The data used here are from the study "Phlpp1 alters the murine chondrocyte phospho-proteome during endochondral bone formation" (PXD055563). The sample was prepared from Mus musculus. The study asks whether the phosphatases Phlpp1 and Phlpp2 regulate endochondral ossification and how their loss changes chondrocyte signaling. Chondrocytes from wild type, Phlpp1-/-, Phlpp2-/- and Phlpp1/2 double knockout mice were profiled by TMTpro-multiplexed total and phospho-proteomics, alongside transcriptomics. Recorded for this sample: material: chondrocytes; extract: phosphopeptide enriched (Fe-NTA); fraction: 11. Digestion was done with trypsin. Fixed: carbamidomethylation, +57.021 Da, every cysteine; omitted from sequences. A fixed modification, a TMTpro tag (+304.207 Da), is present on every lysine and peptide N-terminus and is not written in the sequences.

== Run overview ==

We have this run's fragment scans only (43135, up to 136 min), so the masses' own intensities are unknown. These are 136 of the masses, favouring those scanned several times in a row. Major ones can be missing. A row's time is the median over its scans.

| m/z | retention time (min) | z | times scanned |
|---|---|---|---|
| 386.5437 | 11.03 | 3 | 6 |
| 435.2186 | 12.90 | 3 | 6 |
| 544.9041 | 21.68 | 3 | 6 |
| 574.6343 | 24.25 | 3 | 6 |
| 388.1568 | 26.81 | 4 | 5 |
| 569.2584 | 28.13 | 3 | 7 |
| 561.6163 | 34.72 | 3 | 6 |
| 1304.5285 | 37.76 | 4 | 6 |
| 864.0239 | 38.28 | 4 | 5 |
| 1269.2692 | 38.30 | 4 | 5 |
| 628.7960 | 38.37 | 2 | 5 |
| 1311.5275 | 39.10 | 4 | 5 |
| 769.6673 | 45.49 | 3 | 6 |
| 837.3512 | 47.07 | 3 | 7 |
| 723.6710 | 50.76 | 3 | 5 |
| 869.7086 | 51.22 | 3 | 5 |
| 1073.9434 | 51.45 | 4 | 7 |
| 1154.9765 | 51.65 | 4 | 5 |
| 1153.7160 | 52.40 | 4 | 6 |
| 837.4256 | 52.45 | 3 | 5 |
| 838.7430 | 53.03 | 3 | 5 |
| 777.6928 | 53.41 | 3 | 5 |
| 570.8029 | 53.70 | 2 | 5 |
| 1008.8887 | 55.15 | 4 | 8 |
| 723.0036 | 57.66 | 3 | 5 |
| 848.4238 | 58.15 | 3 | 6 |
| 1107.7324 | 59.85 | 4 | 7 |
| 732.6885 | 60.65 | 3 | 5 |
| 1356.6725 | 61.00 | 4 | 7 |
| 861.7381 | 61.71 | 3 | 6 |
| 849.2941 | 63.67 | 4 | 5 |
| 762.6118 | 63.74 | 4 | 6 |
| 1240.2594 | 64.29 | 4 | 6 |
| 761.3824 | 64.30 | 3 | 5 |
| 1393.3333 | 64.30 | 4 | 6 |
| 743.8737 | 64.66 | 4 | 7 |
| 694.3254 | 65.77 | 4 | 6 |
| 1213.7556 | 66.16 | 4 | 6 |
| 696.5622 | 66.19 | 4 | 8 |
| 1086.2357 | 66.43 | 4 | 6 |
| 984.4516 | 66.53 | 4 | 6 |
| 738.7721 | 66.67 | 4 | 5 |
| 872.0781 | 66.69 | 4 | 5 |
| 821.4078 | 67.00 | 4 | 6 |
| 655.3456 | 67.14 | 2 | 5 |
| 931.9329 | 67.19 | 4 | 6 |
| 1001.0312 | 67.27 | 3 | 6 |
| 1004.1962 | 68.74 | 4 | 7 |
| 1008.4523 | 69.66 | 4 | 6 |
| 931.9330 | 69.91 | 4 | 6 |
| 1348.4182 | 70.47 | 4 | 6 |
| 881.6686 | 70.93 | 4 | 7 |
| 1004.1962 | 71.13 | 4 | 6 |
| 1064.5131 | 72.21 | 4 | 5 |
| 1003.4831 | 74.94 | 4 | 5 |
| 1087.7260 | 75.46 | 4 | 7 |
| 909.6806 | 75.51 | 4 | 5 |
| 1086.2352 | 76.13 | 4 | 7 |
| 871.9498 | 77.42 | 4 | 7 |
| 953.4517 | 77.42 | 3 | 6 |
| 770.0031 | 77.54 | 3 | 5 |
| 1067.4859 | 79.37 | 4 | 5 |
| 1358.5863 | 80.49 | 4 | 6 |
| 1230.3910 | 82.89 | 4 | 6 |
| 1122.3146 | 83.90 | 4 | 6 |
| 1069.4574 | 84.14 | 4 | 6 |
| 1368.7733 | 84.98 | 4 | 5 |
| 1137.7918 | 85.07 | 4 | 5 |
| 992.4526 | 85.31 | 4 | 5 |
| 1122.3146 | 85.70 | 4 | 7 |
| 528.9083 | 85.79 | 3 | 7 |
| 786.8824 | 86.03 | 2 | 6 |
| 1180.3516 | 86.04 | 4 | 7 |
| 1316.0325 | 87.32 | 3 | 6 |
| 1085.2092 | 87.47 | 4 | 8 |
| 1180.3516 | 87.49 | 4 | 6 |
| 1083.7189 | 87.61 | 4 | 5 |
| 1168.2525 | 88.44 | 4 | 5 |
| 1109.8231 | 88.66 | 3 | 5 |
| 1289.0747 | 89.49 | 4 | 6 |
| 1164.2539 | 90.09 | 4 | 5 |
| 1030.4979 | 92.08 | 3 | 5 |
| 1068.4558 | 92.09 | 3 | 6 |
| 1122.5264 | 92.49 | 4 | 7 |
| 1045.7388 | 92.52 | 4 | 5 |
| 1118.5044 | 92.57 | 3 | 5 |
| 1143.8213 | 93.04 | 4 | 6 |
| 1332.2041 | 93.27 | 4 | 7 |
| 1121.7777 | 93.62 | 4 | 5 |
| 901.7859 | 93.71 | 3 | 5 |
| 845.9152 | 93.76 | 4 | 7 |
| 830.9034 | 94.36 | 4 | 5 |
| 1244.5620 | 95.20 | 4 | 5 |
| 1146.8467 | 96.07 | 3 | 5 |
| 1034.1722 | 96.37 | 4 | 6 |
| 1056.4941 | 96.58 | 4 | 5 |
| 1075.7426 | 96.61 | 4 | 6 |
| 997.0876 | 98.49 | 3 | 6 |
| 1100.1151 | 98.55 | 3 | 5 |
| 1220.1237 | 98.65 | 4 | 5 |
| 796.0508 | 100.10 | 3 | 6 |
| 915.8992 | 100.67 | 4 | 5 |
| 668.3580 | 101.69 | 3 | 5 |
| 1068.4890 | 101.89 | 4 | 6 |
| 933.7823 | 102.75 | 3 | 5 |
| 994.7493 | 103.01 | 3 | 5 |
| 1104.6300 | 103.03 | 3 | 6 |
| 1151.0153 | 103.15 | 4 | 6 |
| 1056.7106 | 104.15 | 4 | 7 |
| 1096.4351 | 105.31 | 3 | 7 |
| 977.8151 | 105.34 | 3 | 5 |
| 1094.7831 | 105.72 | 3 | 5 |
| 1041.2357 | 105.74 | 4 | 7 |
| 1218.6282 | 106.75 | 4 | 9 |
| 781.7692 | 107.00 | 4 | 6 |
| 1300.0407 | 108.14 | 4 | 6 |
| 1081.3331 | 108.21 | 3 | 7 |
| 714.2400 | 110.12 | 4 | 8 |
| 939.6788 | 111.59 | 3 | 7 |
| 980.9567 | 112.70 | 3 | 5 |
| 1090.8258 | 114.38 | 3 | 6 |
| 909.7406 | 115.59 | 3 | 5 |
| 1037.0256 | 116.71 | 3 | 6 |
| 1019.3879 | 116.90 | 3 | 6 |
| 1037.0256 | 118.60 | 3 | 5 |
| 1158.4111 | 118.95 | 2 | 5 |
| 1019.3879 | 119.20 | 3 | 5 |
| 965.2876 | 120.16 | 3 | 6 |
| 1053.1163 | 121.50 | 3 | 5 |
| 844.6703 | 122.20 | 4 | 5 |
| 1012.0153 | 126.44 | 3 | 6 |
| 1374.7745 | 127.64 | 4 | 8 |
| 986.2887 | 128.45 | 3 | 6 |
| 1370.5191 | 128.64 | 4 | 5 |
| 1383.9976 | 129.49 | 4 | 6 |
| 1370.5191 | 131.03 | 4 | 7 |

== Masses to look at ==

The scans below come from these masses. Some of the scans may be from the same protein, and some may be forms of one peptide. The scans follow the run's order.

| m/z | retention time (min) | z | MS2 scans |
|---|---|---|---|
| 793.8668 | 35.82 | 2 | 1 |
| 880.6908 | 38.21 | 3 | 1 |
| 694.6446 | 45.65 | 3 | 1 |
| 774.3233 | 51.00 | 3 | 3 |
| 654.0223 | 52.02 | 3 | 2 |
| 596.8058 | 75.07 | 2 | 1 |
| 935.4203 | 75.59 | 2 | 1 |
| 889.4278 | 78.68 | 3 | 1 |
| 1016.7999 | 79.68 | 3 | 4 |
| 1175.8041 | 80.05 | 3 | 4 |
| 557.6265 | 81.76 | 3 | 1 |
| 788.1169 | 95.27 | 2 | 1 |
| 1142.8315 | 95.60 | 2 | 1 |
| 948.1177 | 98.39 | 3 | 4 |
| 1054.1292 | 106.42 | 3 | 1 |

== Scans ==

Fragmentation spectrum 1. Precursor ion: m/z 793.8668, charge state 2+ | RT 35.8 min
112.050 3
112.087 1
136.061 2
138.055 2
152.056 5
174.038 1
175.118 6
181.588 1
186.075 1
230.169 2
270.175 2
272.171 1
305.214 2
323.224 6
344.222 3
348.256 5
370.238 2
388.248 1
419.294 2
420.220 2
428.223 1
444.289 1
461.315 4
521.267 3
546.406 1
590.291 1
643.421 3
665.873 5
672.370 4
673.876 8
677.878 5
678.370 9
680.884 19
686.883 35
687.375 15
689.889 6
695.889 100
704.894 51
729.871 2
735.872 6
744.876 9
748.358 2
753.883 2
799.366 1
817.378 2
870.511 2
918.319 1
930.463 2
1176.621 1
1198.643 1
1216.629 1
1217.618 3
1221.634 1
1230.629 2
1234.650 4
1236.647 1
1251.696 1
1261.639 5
Plausible peptides:
1) RLS[Phospho]ASS[Phospho]TGSTR | 65%
2) RLS[Phospho]AS[Phospho]STGSTR | 20%
Same sequence; the site is what is uncertain.
From: Breast cancer anti-estrogen resistance protein 1 (Bcar1, Q61140)
Matched peaks (best match): 175.118 -> y1, 420.220 -> y4, 521.267 -> y5, 461.315 -> b1, 590.291 -> y6-H3PO4, 748.358 -> y8-H3PO4, 643.421 -> b3-H3PO4, 546.406 -> a2, 744.876 -> precursor-H3PO4++, 112.087 -> imm(R-NH3), 305.214 -> cleaved tag

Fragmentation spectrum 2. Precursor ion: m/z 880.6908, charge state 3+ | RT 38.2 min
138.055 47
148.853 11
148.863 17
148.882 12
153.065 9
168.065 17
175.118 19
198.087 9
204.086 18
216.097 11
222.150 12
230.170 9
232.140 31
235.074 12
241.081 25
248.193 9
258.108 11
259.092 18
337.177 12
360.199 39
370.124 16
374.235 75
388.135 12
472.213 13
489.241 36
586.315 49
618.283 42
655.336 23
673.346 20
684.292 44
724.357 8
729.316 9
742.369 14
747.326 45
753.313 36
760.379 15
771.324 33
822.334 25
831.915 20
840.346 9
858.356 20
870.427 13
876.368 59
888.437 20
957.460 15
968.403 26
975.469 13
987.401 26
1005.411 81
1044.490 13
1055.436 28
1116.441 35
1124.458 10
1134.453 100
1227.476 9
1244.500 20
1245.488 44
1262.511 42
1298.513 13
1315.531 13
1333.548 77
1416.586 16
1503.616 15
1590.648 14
Plausible peptides:
1) S[Phospho]PDSSQSSM[Oxidation]AQEEEEEEQGR | 99%
From: DNA damage-inducible transcript 3 protein (Ddit3, P35639)
Matched peaks: 175.118 -> y1, 232.140 -> y2, 360.199 -> y3, 489.241 -> y4, 618.283 -> y5, 747.326 -> y6, 876.368 -> y7, 1005.411 -> y8, 1134.453 -> y9, 1262.511 -> y10, 1333.548 -> y11, 472.213 -> b1, 684.292 -> b3, 771.324 -> b4, 858.356 -> b5, 729.316 -> y6-H2O, 987.401 -> y8-H2O, 1116.441 -> y9-H2O, 1244.500 -> y10-H2O, 1245.488 -> y10-NH3, 1315.531 -> y11-H2O, 1416.586 -> y12-CH4SO, 1503.616 -> y13-CH4SO, 1590.648 -> y14-CH4SO, 586.315 -> b3-H3PO4, 673.346 -> b4-H3PO4, 753.313 -> b4-H2O, 760.379 -> b5-H3PO4, 840.346 -> b5-H2O, 888.437 -> b6-H3PO4, 968.403 -> b6-H2O, 975.469 -> b7-H3PO4, 1055.436 -> b7-H2O, 198.087 -> int SQ-H2O, 216.097 -> int SQ, 235.074 -> int SM[Oxidation], 241.081 -> int EE-H2O, 258.108 -> int QE, 259.092 -> int EE, 370.124 -> int EEE-H2O, 388.135 -> int EEE

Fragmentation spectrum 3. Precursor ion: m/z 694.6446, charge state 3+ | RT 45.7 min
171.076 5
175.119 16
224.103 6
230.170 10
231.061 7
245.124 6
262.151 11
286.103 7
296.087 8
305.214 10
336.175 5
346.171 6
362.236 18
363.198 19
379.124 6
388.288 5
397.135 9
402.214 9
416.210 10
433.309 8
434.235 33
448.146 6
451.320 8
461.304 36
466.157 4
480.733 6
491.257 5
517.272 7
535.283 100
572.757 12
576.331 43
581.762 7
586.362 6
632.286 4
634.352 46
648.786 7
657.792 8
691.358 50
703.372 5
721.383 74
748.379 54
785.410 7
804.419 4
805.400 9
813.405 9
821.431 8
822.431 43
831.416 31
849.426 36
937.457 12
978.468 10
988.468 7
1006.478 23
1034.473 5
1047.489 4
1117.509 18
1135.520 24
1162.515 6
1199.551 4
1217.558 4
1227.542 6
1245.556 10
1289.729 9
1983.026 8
Plausible peptides:
1) GVDDGTES[Phospho]DTSVTATSR | 98%
From: Histone-lysine N-methyltransferase 2A (Kmt2a, P55200)
Matched peaks: 175.119 -> y1, 262.151 -> y2, 363.198 -> y3, 434.235 -> y4, 535.283 -> y5, 634.352 -> y6, 721.383 -> y7, 822.431 -> y8, 937.457 -> y9, 362.236 -> b1, 461.304 -> b2, 576.331 -> b3, 691.358 -> b4, 748.379 -> b5, 849.426 -> b6, 978.468 -> b7, 245.124 -> y2-NH3, 346.171 -> y3-NH3, 517.272 -> y5-H2O, 703.372 -> y7-H2O, 804.419 -> y8-H2O, 805.400 -> y8-NH3, 1006.478 -> y10-H3PO4, 1135.520 -> y11-H3PO4, 831.416 -> b6-H2O, 1047.489 -> b8-H3PO4, 1162.515 -> b9-H3PO4, 433.309 -> a2, 821.431 -> a6, 231.061 -> int DD, 305.214 -> cleaved tag

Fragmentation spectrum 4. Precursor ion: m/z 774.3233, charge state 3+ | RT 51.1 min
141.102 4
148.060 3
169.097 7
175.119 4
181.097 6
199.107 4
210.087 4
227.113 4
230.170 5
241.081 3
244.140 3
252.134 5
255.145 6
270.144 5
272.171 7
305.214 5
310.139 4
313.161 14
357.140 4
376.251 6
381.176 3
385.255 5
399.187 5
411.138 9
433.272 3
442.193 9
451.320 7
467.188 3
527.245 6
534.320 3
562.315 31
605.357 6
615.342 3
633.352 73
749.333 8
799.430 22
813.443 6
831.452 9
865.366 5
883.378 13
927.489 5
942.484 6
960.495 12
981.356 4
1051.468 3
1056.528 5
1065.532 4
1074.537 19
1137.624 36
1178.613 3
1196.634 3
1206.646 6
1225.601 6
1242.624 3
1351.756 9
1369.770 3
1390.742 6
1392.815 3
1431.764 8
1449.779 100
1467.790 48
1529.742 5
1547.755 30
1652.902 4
Plausible peptides:
1) AGEAPTENPAPATEQS[Phospho]S[Phospho]AE | 50%
2) AGEAPTENPAPAT[Phospho]EQS[Phospho]SAE | 25%
3) AGEAPTENPAPAT[Phospho]EQSS[Phospho]AE | 25%
Same sequence; the site is what is uncertain.
From: Y-box-binding protein 3 (Ybx3, Q9JKB3)
Matched peaks (best match): 148.060 -> y1, 376.251 -> b1, 433.272 -> b2, 562.315 -> b3, 633.352 -> b4, 831.452 -> b6, 960.495 -> b7, 1074.537 -> b8, 1242.624 -> b10, 981.356 -> y9-H3PO4, 615.342 -> b4-H2O, 813.443 -> b6-H2O, 942.484 -> b7-H2O, 1056.528 -> b8-H2O, 1225.601 -> b10-NH3, 534.320 -> a3, 605.357 -> a4, 252.134 -> int APT-H2O, 270.144 -> int APT, 399.187 -> int EAPT, 442.193 -> int PTEN, 527.245 -> int PATEQ, 305.214 -> cleaved tag

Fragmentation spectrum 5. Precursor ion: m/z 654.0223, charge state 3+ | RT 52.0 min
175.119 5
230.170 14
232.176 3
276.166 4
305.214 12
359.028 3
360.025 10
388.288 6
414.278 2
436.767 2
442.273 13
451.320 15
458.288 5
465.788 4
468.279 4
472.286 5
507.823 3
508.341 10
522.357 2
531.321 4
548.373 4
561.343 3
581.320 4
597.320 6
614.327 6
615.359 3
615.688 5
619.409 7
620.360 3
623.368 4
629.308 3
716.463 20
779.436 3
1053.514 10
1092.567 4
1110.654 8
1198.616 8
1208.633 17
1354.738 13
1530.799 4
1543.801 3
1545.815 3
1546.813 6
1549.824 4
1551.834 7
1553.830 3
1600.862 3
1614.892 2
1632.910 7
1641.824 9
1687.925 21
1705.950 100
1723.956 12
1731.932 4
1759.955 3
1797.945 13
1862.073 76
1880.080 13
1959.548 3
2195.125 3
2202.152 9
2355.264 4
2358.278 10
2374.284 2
Plausible peptides:
1) SRPLNAVS[Phospho]QDGK | 90%
From: Y-box-binding protein 3 (Ybx3, Q9JKB3)
Matched peaks: 451.320 -> y1, 508.341 -> y2, 623.368 -> y3, 436.767 -> b5++, 472.286 -> b6++, 531.321 -> b2-NH3, 620.360 -> b9-H3PO4++, 1354.738 -> b10-H3PO4, 305.214 -> cleaved tag

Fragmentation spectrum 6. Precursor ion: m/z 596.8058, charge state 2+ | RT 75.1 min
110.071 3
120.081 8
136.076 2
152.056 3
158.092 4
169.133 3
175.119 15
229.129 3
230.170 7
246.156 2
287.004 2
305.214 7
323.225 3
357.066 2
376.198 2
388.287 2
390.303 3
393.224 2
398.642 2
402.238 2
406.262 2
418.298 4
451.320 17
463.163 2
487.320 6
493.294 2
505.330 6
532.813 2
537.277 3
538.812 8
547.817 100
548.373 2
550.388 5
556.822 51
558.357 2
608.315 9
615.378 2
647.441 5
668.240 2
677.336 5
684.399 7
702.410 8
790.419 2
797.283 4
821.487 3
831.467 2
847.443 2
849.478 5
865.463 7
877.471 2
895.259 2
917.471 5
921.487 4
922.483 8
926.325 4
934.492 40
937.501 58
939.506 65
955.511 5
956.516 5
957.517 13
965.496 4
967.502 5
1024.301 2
Plausible peptides:
1) LS[Phospho]AGSFAR | 99%
From: BCL2 like 12 (Bcl2l12, Q9D3J3)
Matched peaks: 175.119 -> y1, 246.156 -> y2, 393.224 -> y3, 537.277 -> y5, 608.315 -> y6, 418.298 -> b1, 158.092 -> y1-NH3, 229.129 -> y2-NH3, 376.198 -> y3-NH3, 677.336 -> y7-H3PO4, 487.320 -> b2-H3PO4, 558.357 -> b3-H3PO4, 615.378 -> b4-H3PO4, 702.410 -> b5-H3PO4, 849.478 -> b6-H3PO4, 390.303 -> a1, 547.817 -> precursor-H3PO4++, 120.081 -> imm(F), 305.214 -> cleaved tag

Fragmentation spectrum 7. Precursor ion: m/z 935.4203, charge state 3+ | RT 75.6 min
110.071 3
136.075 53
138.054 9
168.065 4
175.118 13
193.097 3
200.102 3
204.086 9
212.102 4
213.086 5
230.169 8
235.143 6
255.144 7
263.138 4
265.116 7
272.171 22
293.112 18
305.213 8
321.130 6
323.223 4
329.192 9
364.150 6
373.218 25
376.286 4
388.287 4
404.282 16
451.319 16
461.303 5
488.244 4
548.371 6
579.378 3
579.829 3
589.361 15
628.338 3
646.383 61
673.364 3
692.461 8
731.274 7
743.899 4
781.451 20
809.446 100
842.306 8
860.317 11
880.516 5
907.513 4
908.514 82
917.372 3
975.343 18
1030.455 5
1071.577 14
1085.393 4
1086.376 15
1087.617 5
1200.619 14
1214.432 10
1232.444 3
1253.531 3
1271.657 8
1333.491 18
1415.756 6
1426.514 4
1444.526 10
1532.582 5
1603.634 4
Plausible peptides:
1) VGQGYVYEAAQTEQDEY[Phospho]DTPR selected as M+1 | 99%
From: Breast cancer anti-estrogen resistance protein 1 (Bcar1, Q61140)
Matched peaks: 175.118 -> y1, 272.171 -> y2, 373.218 -> y3, 488.244 -> y4, 731.274 -> y5, 860.317 -> y6, 975.343 -> y7, 1232.444 -> y9, 1333.491 -> y10, 1532.582 -> y12, 1603.634 -> y13, 404.282 -> b1, 461.303 -> b2, 589.361 -> b3, 646.383 -> b4, 809.446 -> b5, 908.514 -> b6, 1071.577 -> b7, 1200.619 -> b8, 1271.657 -> b9, 255.144 -> y2-NH3, 842.306 -> y6-H2O, 1085.393 -> y8-H2O, 1086.376 -> y8-NH3, 1214.432 -> y9-H2O, 1444.526 -> y11-NH3, 376.286 -> a1, 781.451 -> a5, 880.516 -> a6, 200.102 -> int AQ, 235.143 -> int YV-CO, 263.138 -> int YV, 265.116 -> int YE-CO, 293.112 -> int YE, 364.150 -> int YEA, 136.075 -> imm(Y), 305.213 -> cleaved tag

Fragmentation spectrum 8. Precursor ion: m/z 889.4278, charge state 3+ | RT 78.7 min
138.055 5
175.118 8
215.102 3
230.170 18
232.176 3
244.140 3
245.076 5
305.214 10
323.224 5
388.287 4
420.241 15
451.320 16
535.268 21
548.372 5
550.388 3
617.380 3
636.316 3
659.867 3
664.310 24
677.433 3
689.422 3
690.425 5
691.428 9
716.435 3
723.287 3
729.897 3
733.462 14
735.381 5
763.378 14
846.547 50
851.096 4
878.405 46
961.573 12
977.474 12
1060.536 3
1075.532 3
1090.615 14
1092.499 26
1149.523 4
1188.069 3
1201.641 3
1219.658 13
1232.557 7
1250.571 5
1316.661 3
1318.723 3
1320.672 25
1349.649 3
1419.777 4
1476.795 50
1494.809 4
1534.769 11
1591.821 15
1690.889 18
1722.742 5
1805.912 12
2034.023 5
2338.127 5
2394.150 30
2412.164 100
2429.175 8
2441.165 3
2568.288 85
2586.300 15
Plausible peptides:
1) DDEVDVDGTVEEDLGKS[Phospho]R | 99%
From: Endoplasmin (Hsp90b1, P08113)
Matched peaks: 175.118 -> y1, 420.241 -> b1, 535.268 -> b2, 664.310 -> b3, 763.378 -> b4, 878.405 -> b5, 977.474 -> b6, 1092.499 -> b7, 1149.523 -> b8, 1250.571 -> b9, 1349.649 -> b10, 1722.742 -> b13, 244.140 -> y2-H3PO4, 733.462 -> y4-H3PO4, 846.547 -> y5-H3PO4, 961.573 -> y6-H3PO4, 1090.615 -> y7-H3PO4, 1219.658 -> y8-H3PO4, 1318.723 -> y9-H3PO4, 659.867 -> y9-H3PO4++, 1419.777 -> y10-H3PO4, 1476.795 -> y11-H3PO4, 1591.821 -> y12-H3PO4, 1690.889 -> y13-H3PO4, 1805.912 -> y14-H3PO4, 2034.023 -> y16-H3PO4, 1232.557 -> b9-H2O, 636.316 -> a3, 735.381 -> a4, 215.102 -> int VD, 245.076 -> int DE, 305.214 -> cleaved tag

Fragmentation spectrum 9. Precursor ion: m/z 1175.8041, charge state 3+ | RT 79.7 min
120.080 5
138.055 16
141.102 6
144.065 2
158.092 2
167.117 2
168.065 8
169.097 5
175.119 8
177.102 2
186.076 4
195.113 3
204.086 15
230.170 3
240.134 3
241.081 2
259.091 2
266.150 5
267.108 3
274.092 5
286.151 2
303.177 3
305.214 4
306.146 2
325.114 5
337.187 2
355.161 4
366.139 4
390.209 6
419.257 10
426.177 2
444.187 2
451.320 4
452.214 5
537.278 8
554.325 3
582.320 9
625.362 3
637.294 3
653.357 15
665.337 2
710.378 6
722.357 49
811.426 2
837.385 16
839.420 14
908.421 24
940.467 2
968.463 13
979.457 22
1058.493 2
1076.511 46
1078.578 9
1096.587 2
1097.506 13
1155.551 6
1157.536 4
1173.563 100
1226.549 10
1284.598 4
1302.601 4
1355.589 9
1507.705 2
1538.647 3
Plausible peptides:
1) NYAGEEEEEGS[Phospho]GSS[Phospho]EGFEPPAADGQFSGAR | 40%
2) NYAGEEEEEGS[Phospho]GS[Phospho]SEGFEPPAADGQFSGAR | 35%
3) NYAGEEEEEGSGS[Phospho]S[Phospho]EGFEPPAADGQFSGAR | 20%
Same sequence; the site is what is uncertain.
From: Y-box-binding protein 3 (Ybx3, Q9JKB3)
Matched peaks (best match): 175.119 -> y1, 303.177 -> y3, 390.209 -> y4, 537.278 -> y5, 665.337 -> y6, 722.357 -> y7, 837.385 -> y8, 908.421 -> y9, 979.457 -> y10, 1076.511 -> y11, 1173.563 -> y12, 1302.601 -> y13, 419.257 -> b1, 582.320 -> b2, 653.357 -> b3, 710.378 -> b4, 839.420 -> b5, 968.463 -> b6, 1097.506 -> b7, 1226.549 -> b8, 1355.589 -> b9, 158.092 -> y1-NH3, 286.151 -> y3-NH3, 1058.493 -> y11-H2O, 1155.551 -> y12-H2O, 1284.598 -> y13-H2O, 1538.647 -> b12-H3PO4, 554.325 -> a2, 625.362 -> a3, 811.426 -> a5, 940.467 -> a6, 141.102 -> int PA-CO, 167.117 -> int PP-CO, 169.097 -> int PA, 195.113 -> int PP, 240.134 -> int PAA, 241.081 -> int EE-H2O, 259.091 -> int EE, 266.150 -> int PPA, 337.187 -> int PPAA, 355.161 -> int PAAD, 452.214 -> int PPAAD, 120.080 -> imm(F), 305.214 -> cleaved tag

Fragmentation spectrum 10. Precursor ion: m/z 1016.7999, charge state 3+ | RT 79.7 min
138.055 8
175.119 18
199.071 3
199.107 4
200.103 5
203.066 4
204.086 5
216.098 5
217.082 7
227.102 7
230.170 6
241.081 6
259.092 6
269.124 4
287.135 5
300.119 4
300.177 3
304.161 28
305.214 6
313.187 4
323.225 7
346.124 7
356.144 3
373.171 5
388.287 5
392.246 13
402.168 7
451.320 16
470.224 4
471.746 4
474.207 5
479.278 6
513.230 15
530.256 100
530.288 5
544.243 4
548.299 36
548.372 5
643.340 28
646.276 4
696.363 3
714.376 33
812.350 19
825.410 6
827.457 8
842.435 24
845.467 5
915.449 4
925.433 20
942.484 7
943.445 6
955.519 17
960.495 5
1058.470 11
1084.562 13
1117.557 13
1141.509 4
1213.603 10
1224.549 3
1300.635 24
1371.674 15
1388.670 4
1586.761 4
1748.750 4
Plausible peptides:
1) SSS[Phospho]PSIDTTSDSQASEEIQALPEER | 98%
From: Histone-lysine N-methyltransferase 2A (Kmt2a, P55200)
Matched peaks: 175.119 -> y1, 304.161 -> y2, 530.256 -> y4, 643.340 -> y5, 714.376 -> y6, 842.435 -> y7, 955.519 -> y8, 1084.562 -> y9, 1213.603 -> y10, 1300.635 -> y11, 1371.674 -> y12, 1586.761 -> y14, 392.246 -> b1, 479.278 -> b2, 646.276 -> b3, 943.445 -> b6, 1058.470 -> b7, 1748.750 -> b14, 287.135 -> y2-NH3, 513.230 -> y4-NH3, 696.363 -> y6-H2O, 825.410 -> y7-NH3, 548.299 -> b3-H3PO4, 812.350 -> b5-H2O, 845.467 -> b6-H3PO4, 925.433 -> b6-H2O, 960.495 -> b7-H3PO4, 1141.509 -> b8-H2O, 915.449 -> a6, 199.071 -> int DT-H2O, 199.107 -> int PE-CO, 200.103 -> int QA, 203.066 -> int SD, 216.098 -> int SQ, 217.082 -> int DT, 227.102 -> int PE, 241.081 -> int EE-H2O, 259.092 -> int EE, 313.187 -> int IQA, 346.124 -> int SEE, 356.144 -> int PEE, 305.214 -> cleaved tag

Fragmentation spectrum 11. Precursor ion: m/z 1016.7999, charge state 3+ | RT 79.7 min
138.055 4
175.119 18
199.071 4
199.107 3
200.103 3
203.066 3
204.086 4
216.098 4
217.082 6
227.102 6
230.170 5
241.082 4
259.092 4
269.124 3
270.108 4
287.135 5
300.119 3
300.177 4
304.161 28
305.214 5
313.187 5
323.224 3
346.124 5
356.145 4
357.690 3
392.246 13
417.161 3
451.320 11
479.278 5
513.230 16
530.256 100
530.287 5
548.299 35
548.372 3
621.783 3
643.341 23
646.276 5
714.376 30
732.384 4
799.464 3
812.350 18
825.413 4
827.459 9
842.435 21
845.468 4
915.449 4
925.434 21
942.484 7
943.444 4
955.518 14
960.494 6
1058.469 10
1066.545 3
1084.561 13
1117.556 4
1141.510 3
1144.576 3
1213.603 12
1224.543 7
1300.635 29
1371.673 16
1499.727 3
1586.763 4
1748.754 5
Same precursor as scan 10 and at about the same time. The peaks in common include that scan's y6, y7, y8, y9, y10, y11, y12 and y14.
Plausible peptides:
1) SSS[Phospho]PSIDTTSDSQASEEIQALPEER | 98%
From: Histone-lysine N-methyltransferase 2A (Kmt2a, P55200)
Matched peaks: 175.119 -> y1, 304.161 -> y2, 530.256 -> y4, 643.341 -> y5, 714.376 -> y6, 357.690 -> y6++, 842.435 -> y7, 955.518 -> y8, 1084.561 -> y9, 1213.603 -> y10, 1300.635 -> y11, 1371.673 -> y12, 1499.727 -> y13, 1586.763 -> y14, 392.246 -> b1, 479.278 -> b2, 646.276 -> b3, 943.444 -> b6, 1058.469 -> b7, 1748.754 -> b14, 287.135 -> y2-NH3, 513.230 -> y4-NH3, 825.413 -> y7-NH3, 1066.545 -> y9-H2O, 548.299 -> b3-H3PO4, 732.384 -> b5-H3PO4, 812.350 -> b5-H2O, 845.468 -> b6-H3PO4, 925.434 -> b6-H2O, 960.494 -> b7-H3PO4, 1141.510 -> b8-H2O, 915.449 -> a6, 199.071 -> int DT-H2O, 199.107 -> int PE-CO, 200.103 -> int QA, 203.066 -> int SD, 216.098 -> int SQ, 217.082 -> int DT, 227.102 -> int PE, 241.082 -> int EE-H2O, 259.092 -> int EE, 313.187 -> int IQA, 346.124 -> int SEE, 356.145 -> int PEE, 417.161 -> int ASEE, 305.214 -> cleaved tag

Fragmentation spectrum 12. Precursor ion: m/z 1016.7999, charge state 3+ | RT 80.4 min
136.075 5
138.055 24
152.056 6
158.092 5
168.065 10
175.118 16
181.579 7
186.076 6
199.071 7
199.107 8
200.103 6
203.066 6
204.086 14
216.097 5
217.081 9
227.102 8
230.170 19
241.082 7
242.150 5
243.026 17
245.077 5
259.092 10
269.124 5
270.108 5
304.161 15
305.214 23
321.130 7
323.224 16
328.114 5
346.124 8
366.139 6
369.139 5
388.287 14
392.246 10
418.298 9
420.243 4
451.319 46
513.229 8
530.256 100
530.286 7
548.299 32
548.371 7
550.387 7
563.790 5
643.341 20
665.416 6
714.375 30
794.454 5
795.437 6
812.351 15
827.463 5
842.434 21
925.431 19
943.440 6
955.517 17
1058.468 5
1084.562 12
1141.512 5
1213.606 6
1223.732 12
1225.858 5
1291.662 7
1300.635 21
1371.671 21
Same precursor as scan 10. Shared peaks include scan 10's y5, y6, y7, y8, y9, y10, y11 and y12.
Plausible peptides:
1) SSS[Phospho]PSIDTTSDSQASEEIQALPEER | 80%
2) SS[Phospho]SPSIDTTSDSQASEEIQALPEER | 20%
Same sequence; the site is what is uncertain.
From: Histone-lysine N-methyltransferase 2A (Kmt2a, P55200)
Matched peaks (best match): 175.118 -> y1, 304.161 -> y2, 530.256 -> y4, 643.341 -> y5, 714.375 -> y6, 842.434 -> y7, 955.517 -> y8, 1084.562 -> y9, 1213.606 -> y10, 1300.635 -> y11, 1371.671 -> y12, 392.246 -> b1, 943.440 -> b6, 1058.468 -> b7, 158.092 -> y1-NH3, 513.229 -> y4-NH3, 548.299 -> b3-H3PO4, 812.351 -> b5-H2O, 925.431 -> b6-H2O, 1141.512 -> b8-H2O, 199.071 -> int DT-H2O, 199.107 -> int PE-CO, 200.103 -> int QA, 203.066 -> int SD, 216.097 -> int SQ, 217.081 -> int DT, 227.102 -> int PE, 241.082 -> int EE-H2O, 242.150 -> int IQ, 259.092 -> int EE, 328.114 -> int SEE-H2O, 346.124 -> int SEE, 305.214 -> cleaved tag

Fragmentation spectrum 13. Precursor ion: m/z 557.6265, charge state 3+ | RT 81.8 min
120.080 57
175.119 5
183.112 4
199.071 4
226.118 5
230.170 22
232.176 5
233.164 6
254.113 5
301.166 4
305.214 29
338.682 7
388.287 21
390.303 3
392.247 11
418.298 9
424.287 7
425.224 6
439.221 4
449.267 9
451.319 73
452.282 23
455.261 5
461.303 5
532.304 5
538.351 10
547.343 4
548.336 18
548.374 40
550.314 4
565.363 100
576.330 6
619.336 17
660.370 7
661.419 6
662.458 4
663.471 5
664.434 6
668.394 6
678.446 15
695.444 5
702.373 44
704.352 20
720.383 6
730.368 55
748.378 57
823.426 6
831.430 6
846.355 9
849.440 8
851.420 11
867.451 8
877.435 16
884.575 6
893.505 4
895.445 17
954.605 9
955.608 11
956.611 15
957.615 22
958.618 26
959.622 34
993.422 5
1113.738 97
Plausible peptides:
1) SGTS[Phospho]EFLNK | 98%
From: Endoplasmin (Hsp90b1, P08113)
Matched peaks: 451.319 -> y1, 565.363 -> y2, 678.446 -> y3, 392.247 -> b1, 449.267 -> b2, 550.314 -> b3, 846.355 -> b5, 993.422 -> b6, 548.336 -> y2-NH3, 661.419 -> y3-NH3, 532.304 -> b3-H2O, 619.336 -> b4-H3PO4, 748.378 -> b5-H3PO4, 895.445 -> b6-H3PO4, 120.080 -> imm(F), 305.214 -> cleaved tag

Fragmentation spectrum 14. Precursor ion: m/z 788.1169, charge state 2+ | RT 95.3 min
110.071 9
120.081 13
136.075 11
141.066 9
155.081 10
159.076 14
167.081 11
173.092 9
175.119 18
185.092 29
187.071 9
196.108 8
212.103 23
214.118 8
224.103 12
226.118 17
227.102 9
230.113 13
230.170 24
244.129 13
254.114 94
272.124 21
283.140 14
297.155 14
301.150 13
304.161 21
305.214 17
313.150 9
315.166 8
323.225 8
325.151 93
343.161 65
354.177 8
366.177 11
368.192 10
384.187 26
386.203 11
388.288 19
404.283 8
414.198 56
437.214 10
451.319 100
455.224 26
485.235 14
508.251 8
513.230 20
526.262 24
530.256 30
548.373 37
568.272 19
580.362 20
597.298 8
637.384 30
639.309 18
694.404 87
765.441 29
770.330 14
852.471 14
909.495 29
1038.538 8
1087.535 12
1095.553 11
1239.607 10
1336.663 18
Plausible peptides: no peptide assigned

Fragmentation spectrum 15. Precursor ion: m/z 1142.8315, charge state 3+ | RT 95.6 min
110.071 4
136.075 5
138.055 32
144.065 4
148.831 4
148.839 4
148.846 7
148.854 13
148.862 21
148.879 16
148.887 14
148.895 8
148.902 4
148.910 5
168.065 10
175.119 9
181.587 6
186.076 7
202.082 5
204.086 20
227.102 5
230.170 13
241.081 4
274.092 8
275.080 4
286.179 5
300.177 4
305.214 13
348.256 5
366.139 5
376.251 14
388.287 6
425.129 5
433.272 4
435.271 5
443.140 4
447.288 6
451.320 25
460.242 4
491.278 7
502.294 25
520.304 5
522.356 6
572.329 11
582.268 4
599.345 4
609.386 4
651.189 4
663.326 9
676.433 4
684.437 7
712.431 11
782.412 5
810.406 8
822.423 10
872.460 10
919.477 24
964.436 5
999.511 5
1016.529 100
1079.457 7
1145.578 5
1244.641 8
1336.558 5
Plausible peptides:
1) AGS[Phospho]PLCNSNLQDS[Phospho]EEDVEPPSYHLFR selected as M+1 | 50%
2) AGS[Phospho]PLCNS[Phospho]NLQDSEEDVEPPSYHLFR selected as M+1 | 45%
Same sequence; the site is what is uncertain.
From: Rho GTPase-activating protein 35 (Arhgap35, Q91YM2)
Matched peaks (best match): 175.119 -> y1, 435.271 -> y3, 572.329 -> y4, 822.423 -> y6, 919.477 -> y7, 460.242 -> y7++, 1016.529 -> y8, 1145.578 -> y9, 1244.641 -> y10, 376.251 -> b1, 433.272 -> b2, 810.406 -> b5, 999.511 -> y8-NH3, 502.294 -> b3-H3PO4, 599.345 -> b4-H3PO4, 712.431 -> b5-H3PO4, 872.460 -> b6-H3PO4, 348.256 -> a1, 782.412 -> a5, 202.082 -> int NS, 227.102 -> int EP, 275.080 -> int CN, 582.268 -> int PPSYH, 110.071 -> imm(H), 136.075 -> imm(Y), 305.214 -> cleaved tag

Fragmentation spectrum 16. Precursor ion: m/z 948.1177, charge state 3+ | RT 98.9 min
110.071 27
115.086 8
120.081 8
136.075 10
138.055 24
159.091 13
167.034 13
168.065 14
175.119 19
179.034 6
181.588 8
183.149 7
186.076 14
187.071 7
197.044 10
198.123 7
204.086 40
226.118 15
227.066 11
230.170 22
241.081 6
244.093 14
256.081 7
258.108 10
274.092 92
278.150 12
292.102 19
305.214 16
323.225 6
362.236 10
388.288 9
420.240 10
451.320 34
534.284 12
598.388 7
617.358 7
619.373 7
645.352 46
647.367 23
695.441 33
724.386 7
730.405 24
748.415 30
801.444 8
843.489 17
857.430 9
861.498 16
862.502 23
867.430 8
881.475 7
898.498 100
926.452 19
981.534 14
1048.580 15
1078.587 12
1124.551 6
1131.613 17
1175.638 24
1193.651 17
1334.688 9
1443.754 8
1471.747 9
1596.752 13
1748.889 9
Plausible peptides:
1) GPGEPDS[Phospho]PTPLHPPT[Phospho]PPILSTDR | 90%
2) GPGEPDSPT[Phospho]PLHPPT[Phospho]PPILSTDR | 10%
Same sequence; the site is what is uncertain.
From: Histone-lysine N-methyltransferase 2A (Kmt2a, P55200)
Matched peaks (best match): 175.119 -> y1, 801.444 -> y7, 898.498 -> y8, 362.236 -> b1, 645.352 -> b4, 857.430 -> b6, 881.475 -> y8-NH3, 981.534 -> y9-H3PO4, 1078.587 -> y10-H3PO4, 1175.638 -> y11-H3PO4, 724.386 -> b5-H2O, 926.452 -> b7-H3PO4, 1124.551 -> b9-H3PO4, 1334.688 -> b11-H3PO4, 1471.747 -> b12-H3PO4, 617.358 -> a4, 110.071 -> imm(H), 305.214 -> cleaved tag

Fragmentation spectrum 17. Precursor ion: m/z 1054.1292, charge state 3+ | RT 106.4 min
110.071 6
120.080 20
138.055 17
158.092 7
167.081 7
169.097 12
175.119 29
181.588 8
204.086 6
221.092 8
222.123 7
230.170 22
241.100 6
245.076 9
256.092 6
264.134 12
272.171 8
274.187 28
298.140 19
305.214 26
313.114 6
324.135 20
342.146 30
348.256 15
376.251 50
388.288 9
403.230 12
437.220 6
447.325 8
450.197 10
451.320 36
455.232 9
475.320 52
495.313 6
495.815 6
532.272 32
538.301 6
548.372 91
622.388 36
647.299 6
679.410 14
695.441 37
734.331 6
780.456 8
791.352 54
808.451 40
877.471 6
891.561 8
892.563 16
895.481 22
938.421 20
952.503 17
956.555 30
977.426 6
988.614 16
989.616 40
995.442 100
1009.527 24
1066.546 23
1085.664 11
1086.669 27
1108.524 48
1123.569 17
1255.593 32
Plausible peptides:
1) AVFGESGGGGGS[Phospho]GEDEQFLGFGSDEEVR | 99%
From: Histone-lysine N-methyltransferase 2A (Kmt2a, P55200)
Matched peaks: 175.119 -> y1, 274.187 -> y2, 403.230 -> y3, 532.272 -> y4, 647.299 -> y5, 734.331 -> y6, 791.352 -> y7, 938.421 -> y8, 995.442 -> y9, 1108.524 -> y10, 1255.593 -> y11, 376.251 -> b1, 475.320 -> b2, 622.388 -> b3, 679.410 -> b4, 808.451 -> b5, 895.481 -> b6, 952.503 -> b7, 1009.527 -> b8, 1066.546 -> b9, 1123.569 -> b10, 158.092 -> y1-NH3, 977.426 -> y9-H2O, 877.471 -> b6-H2O, 348.256 -> a1, 447.325 -> a2, 780.456 -> a5, 245.076 -> int ED, 120.080 -> imm(F), 305.214 -> cleaved tag

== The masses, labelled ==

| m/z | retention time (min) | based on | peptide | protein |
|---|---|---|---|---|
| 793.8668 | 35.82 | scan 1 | RLS[Phospho]ASS[Phospho]TGSTR (site uncertain) | Bcar1 |
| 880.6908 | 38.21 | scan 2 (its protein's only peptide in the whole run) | S[Phospho]PDSSQSSM[Oxidation]AQEEEEEEQGR | Ddit3 (rests on one peptide) |
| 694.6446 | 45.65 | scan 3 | GVDDGTES[Phospho]DTSVTATSR | Kmt2a |
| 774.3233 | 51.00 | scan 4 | AGEAPTENPAPATEQS[Phospho]S[Phospho]AE (site uncertain) | Ybx3 |
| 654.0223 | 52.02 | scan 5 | SRPLNAVS[Phospho]QDGK | Ybx3 |
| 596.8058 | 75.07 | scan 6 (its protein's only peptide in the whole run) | LS[Phospho]AGSFAR | Bcl2l12 (rests on one peptide) |
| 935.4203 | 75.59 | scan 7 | VGQGYVYEAAQTEQDEY[Phospho]DTPR selected as M+1 | Bcar1 |
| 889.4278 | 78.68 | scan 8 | DDEVDVDGTVEEDLGKS[Phospho]R | Hsp90b1 |
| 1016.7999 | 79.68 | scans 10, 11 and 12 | SSS[Phospho]PSIDTTSDSQASEEIQALPEER | Kmt2a |
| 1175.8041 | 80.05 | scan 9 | NYAGEEEEEGS[Phospho]GSS[Phospho]EGFEPPAADGQFSGAR (site uncertain) | Ybx3 |
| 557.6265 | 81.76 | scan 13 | SGTS[Phospho]EFLNK | Hsp90b1 |
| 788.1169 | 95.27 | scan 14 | no label | - |
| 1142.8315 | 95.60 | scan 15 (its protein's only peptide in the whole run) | AGS[Phospho]PLCNSNLQDS[Phospho]EEDVEPPSYHLFR selected as M+1 (site uncertain) | Arhgap35 (rests on one peptide) |
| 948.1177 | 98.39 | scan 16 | GPGEPDS[Phospho]PTPLHPPT[Phospho]PPILSTDR (site uncertain) | Kmt2a |
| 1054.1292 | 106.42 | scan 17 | AVFGESGGGGGS[Phospho]GEDEQFLGFGSDEEVR | Kmt2a |

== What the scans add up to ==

- Scans 1 and 7: 2 peptides of Breast cancer anti-estrogen resistance protein 1 (Bcar1, Q61140). These scans cover residues 222-242 and 430-440 of its 874 residues.
- Scans 3, 10, 11, 12, 16 and 17: 4 peptides of Histone-lysine N-methyltransferase 2A (Kmt2a, P55200). These scans cover residues 129-156, 477-501, 1833-1855 and 2715-2731 of its 3966 residues.
- Scans 4, 5 and 9: 3 peptides of Y-box-binding protein 3 (Ybx3, Q9JKB3). These scans cover residues 183-212, 328-339 and 343-361 of its 361 residues.
- Scans 8 and 13: 2 peptides of Endoplasmin (Hsp90b1, P08113). These scans cover residues 22-39 and 169-177 of its 802 residues.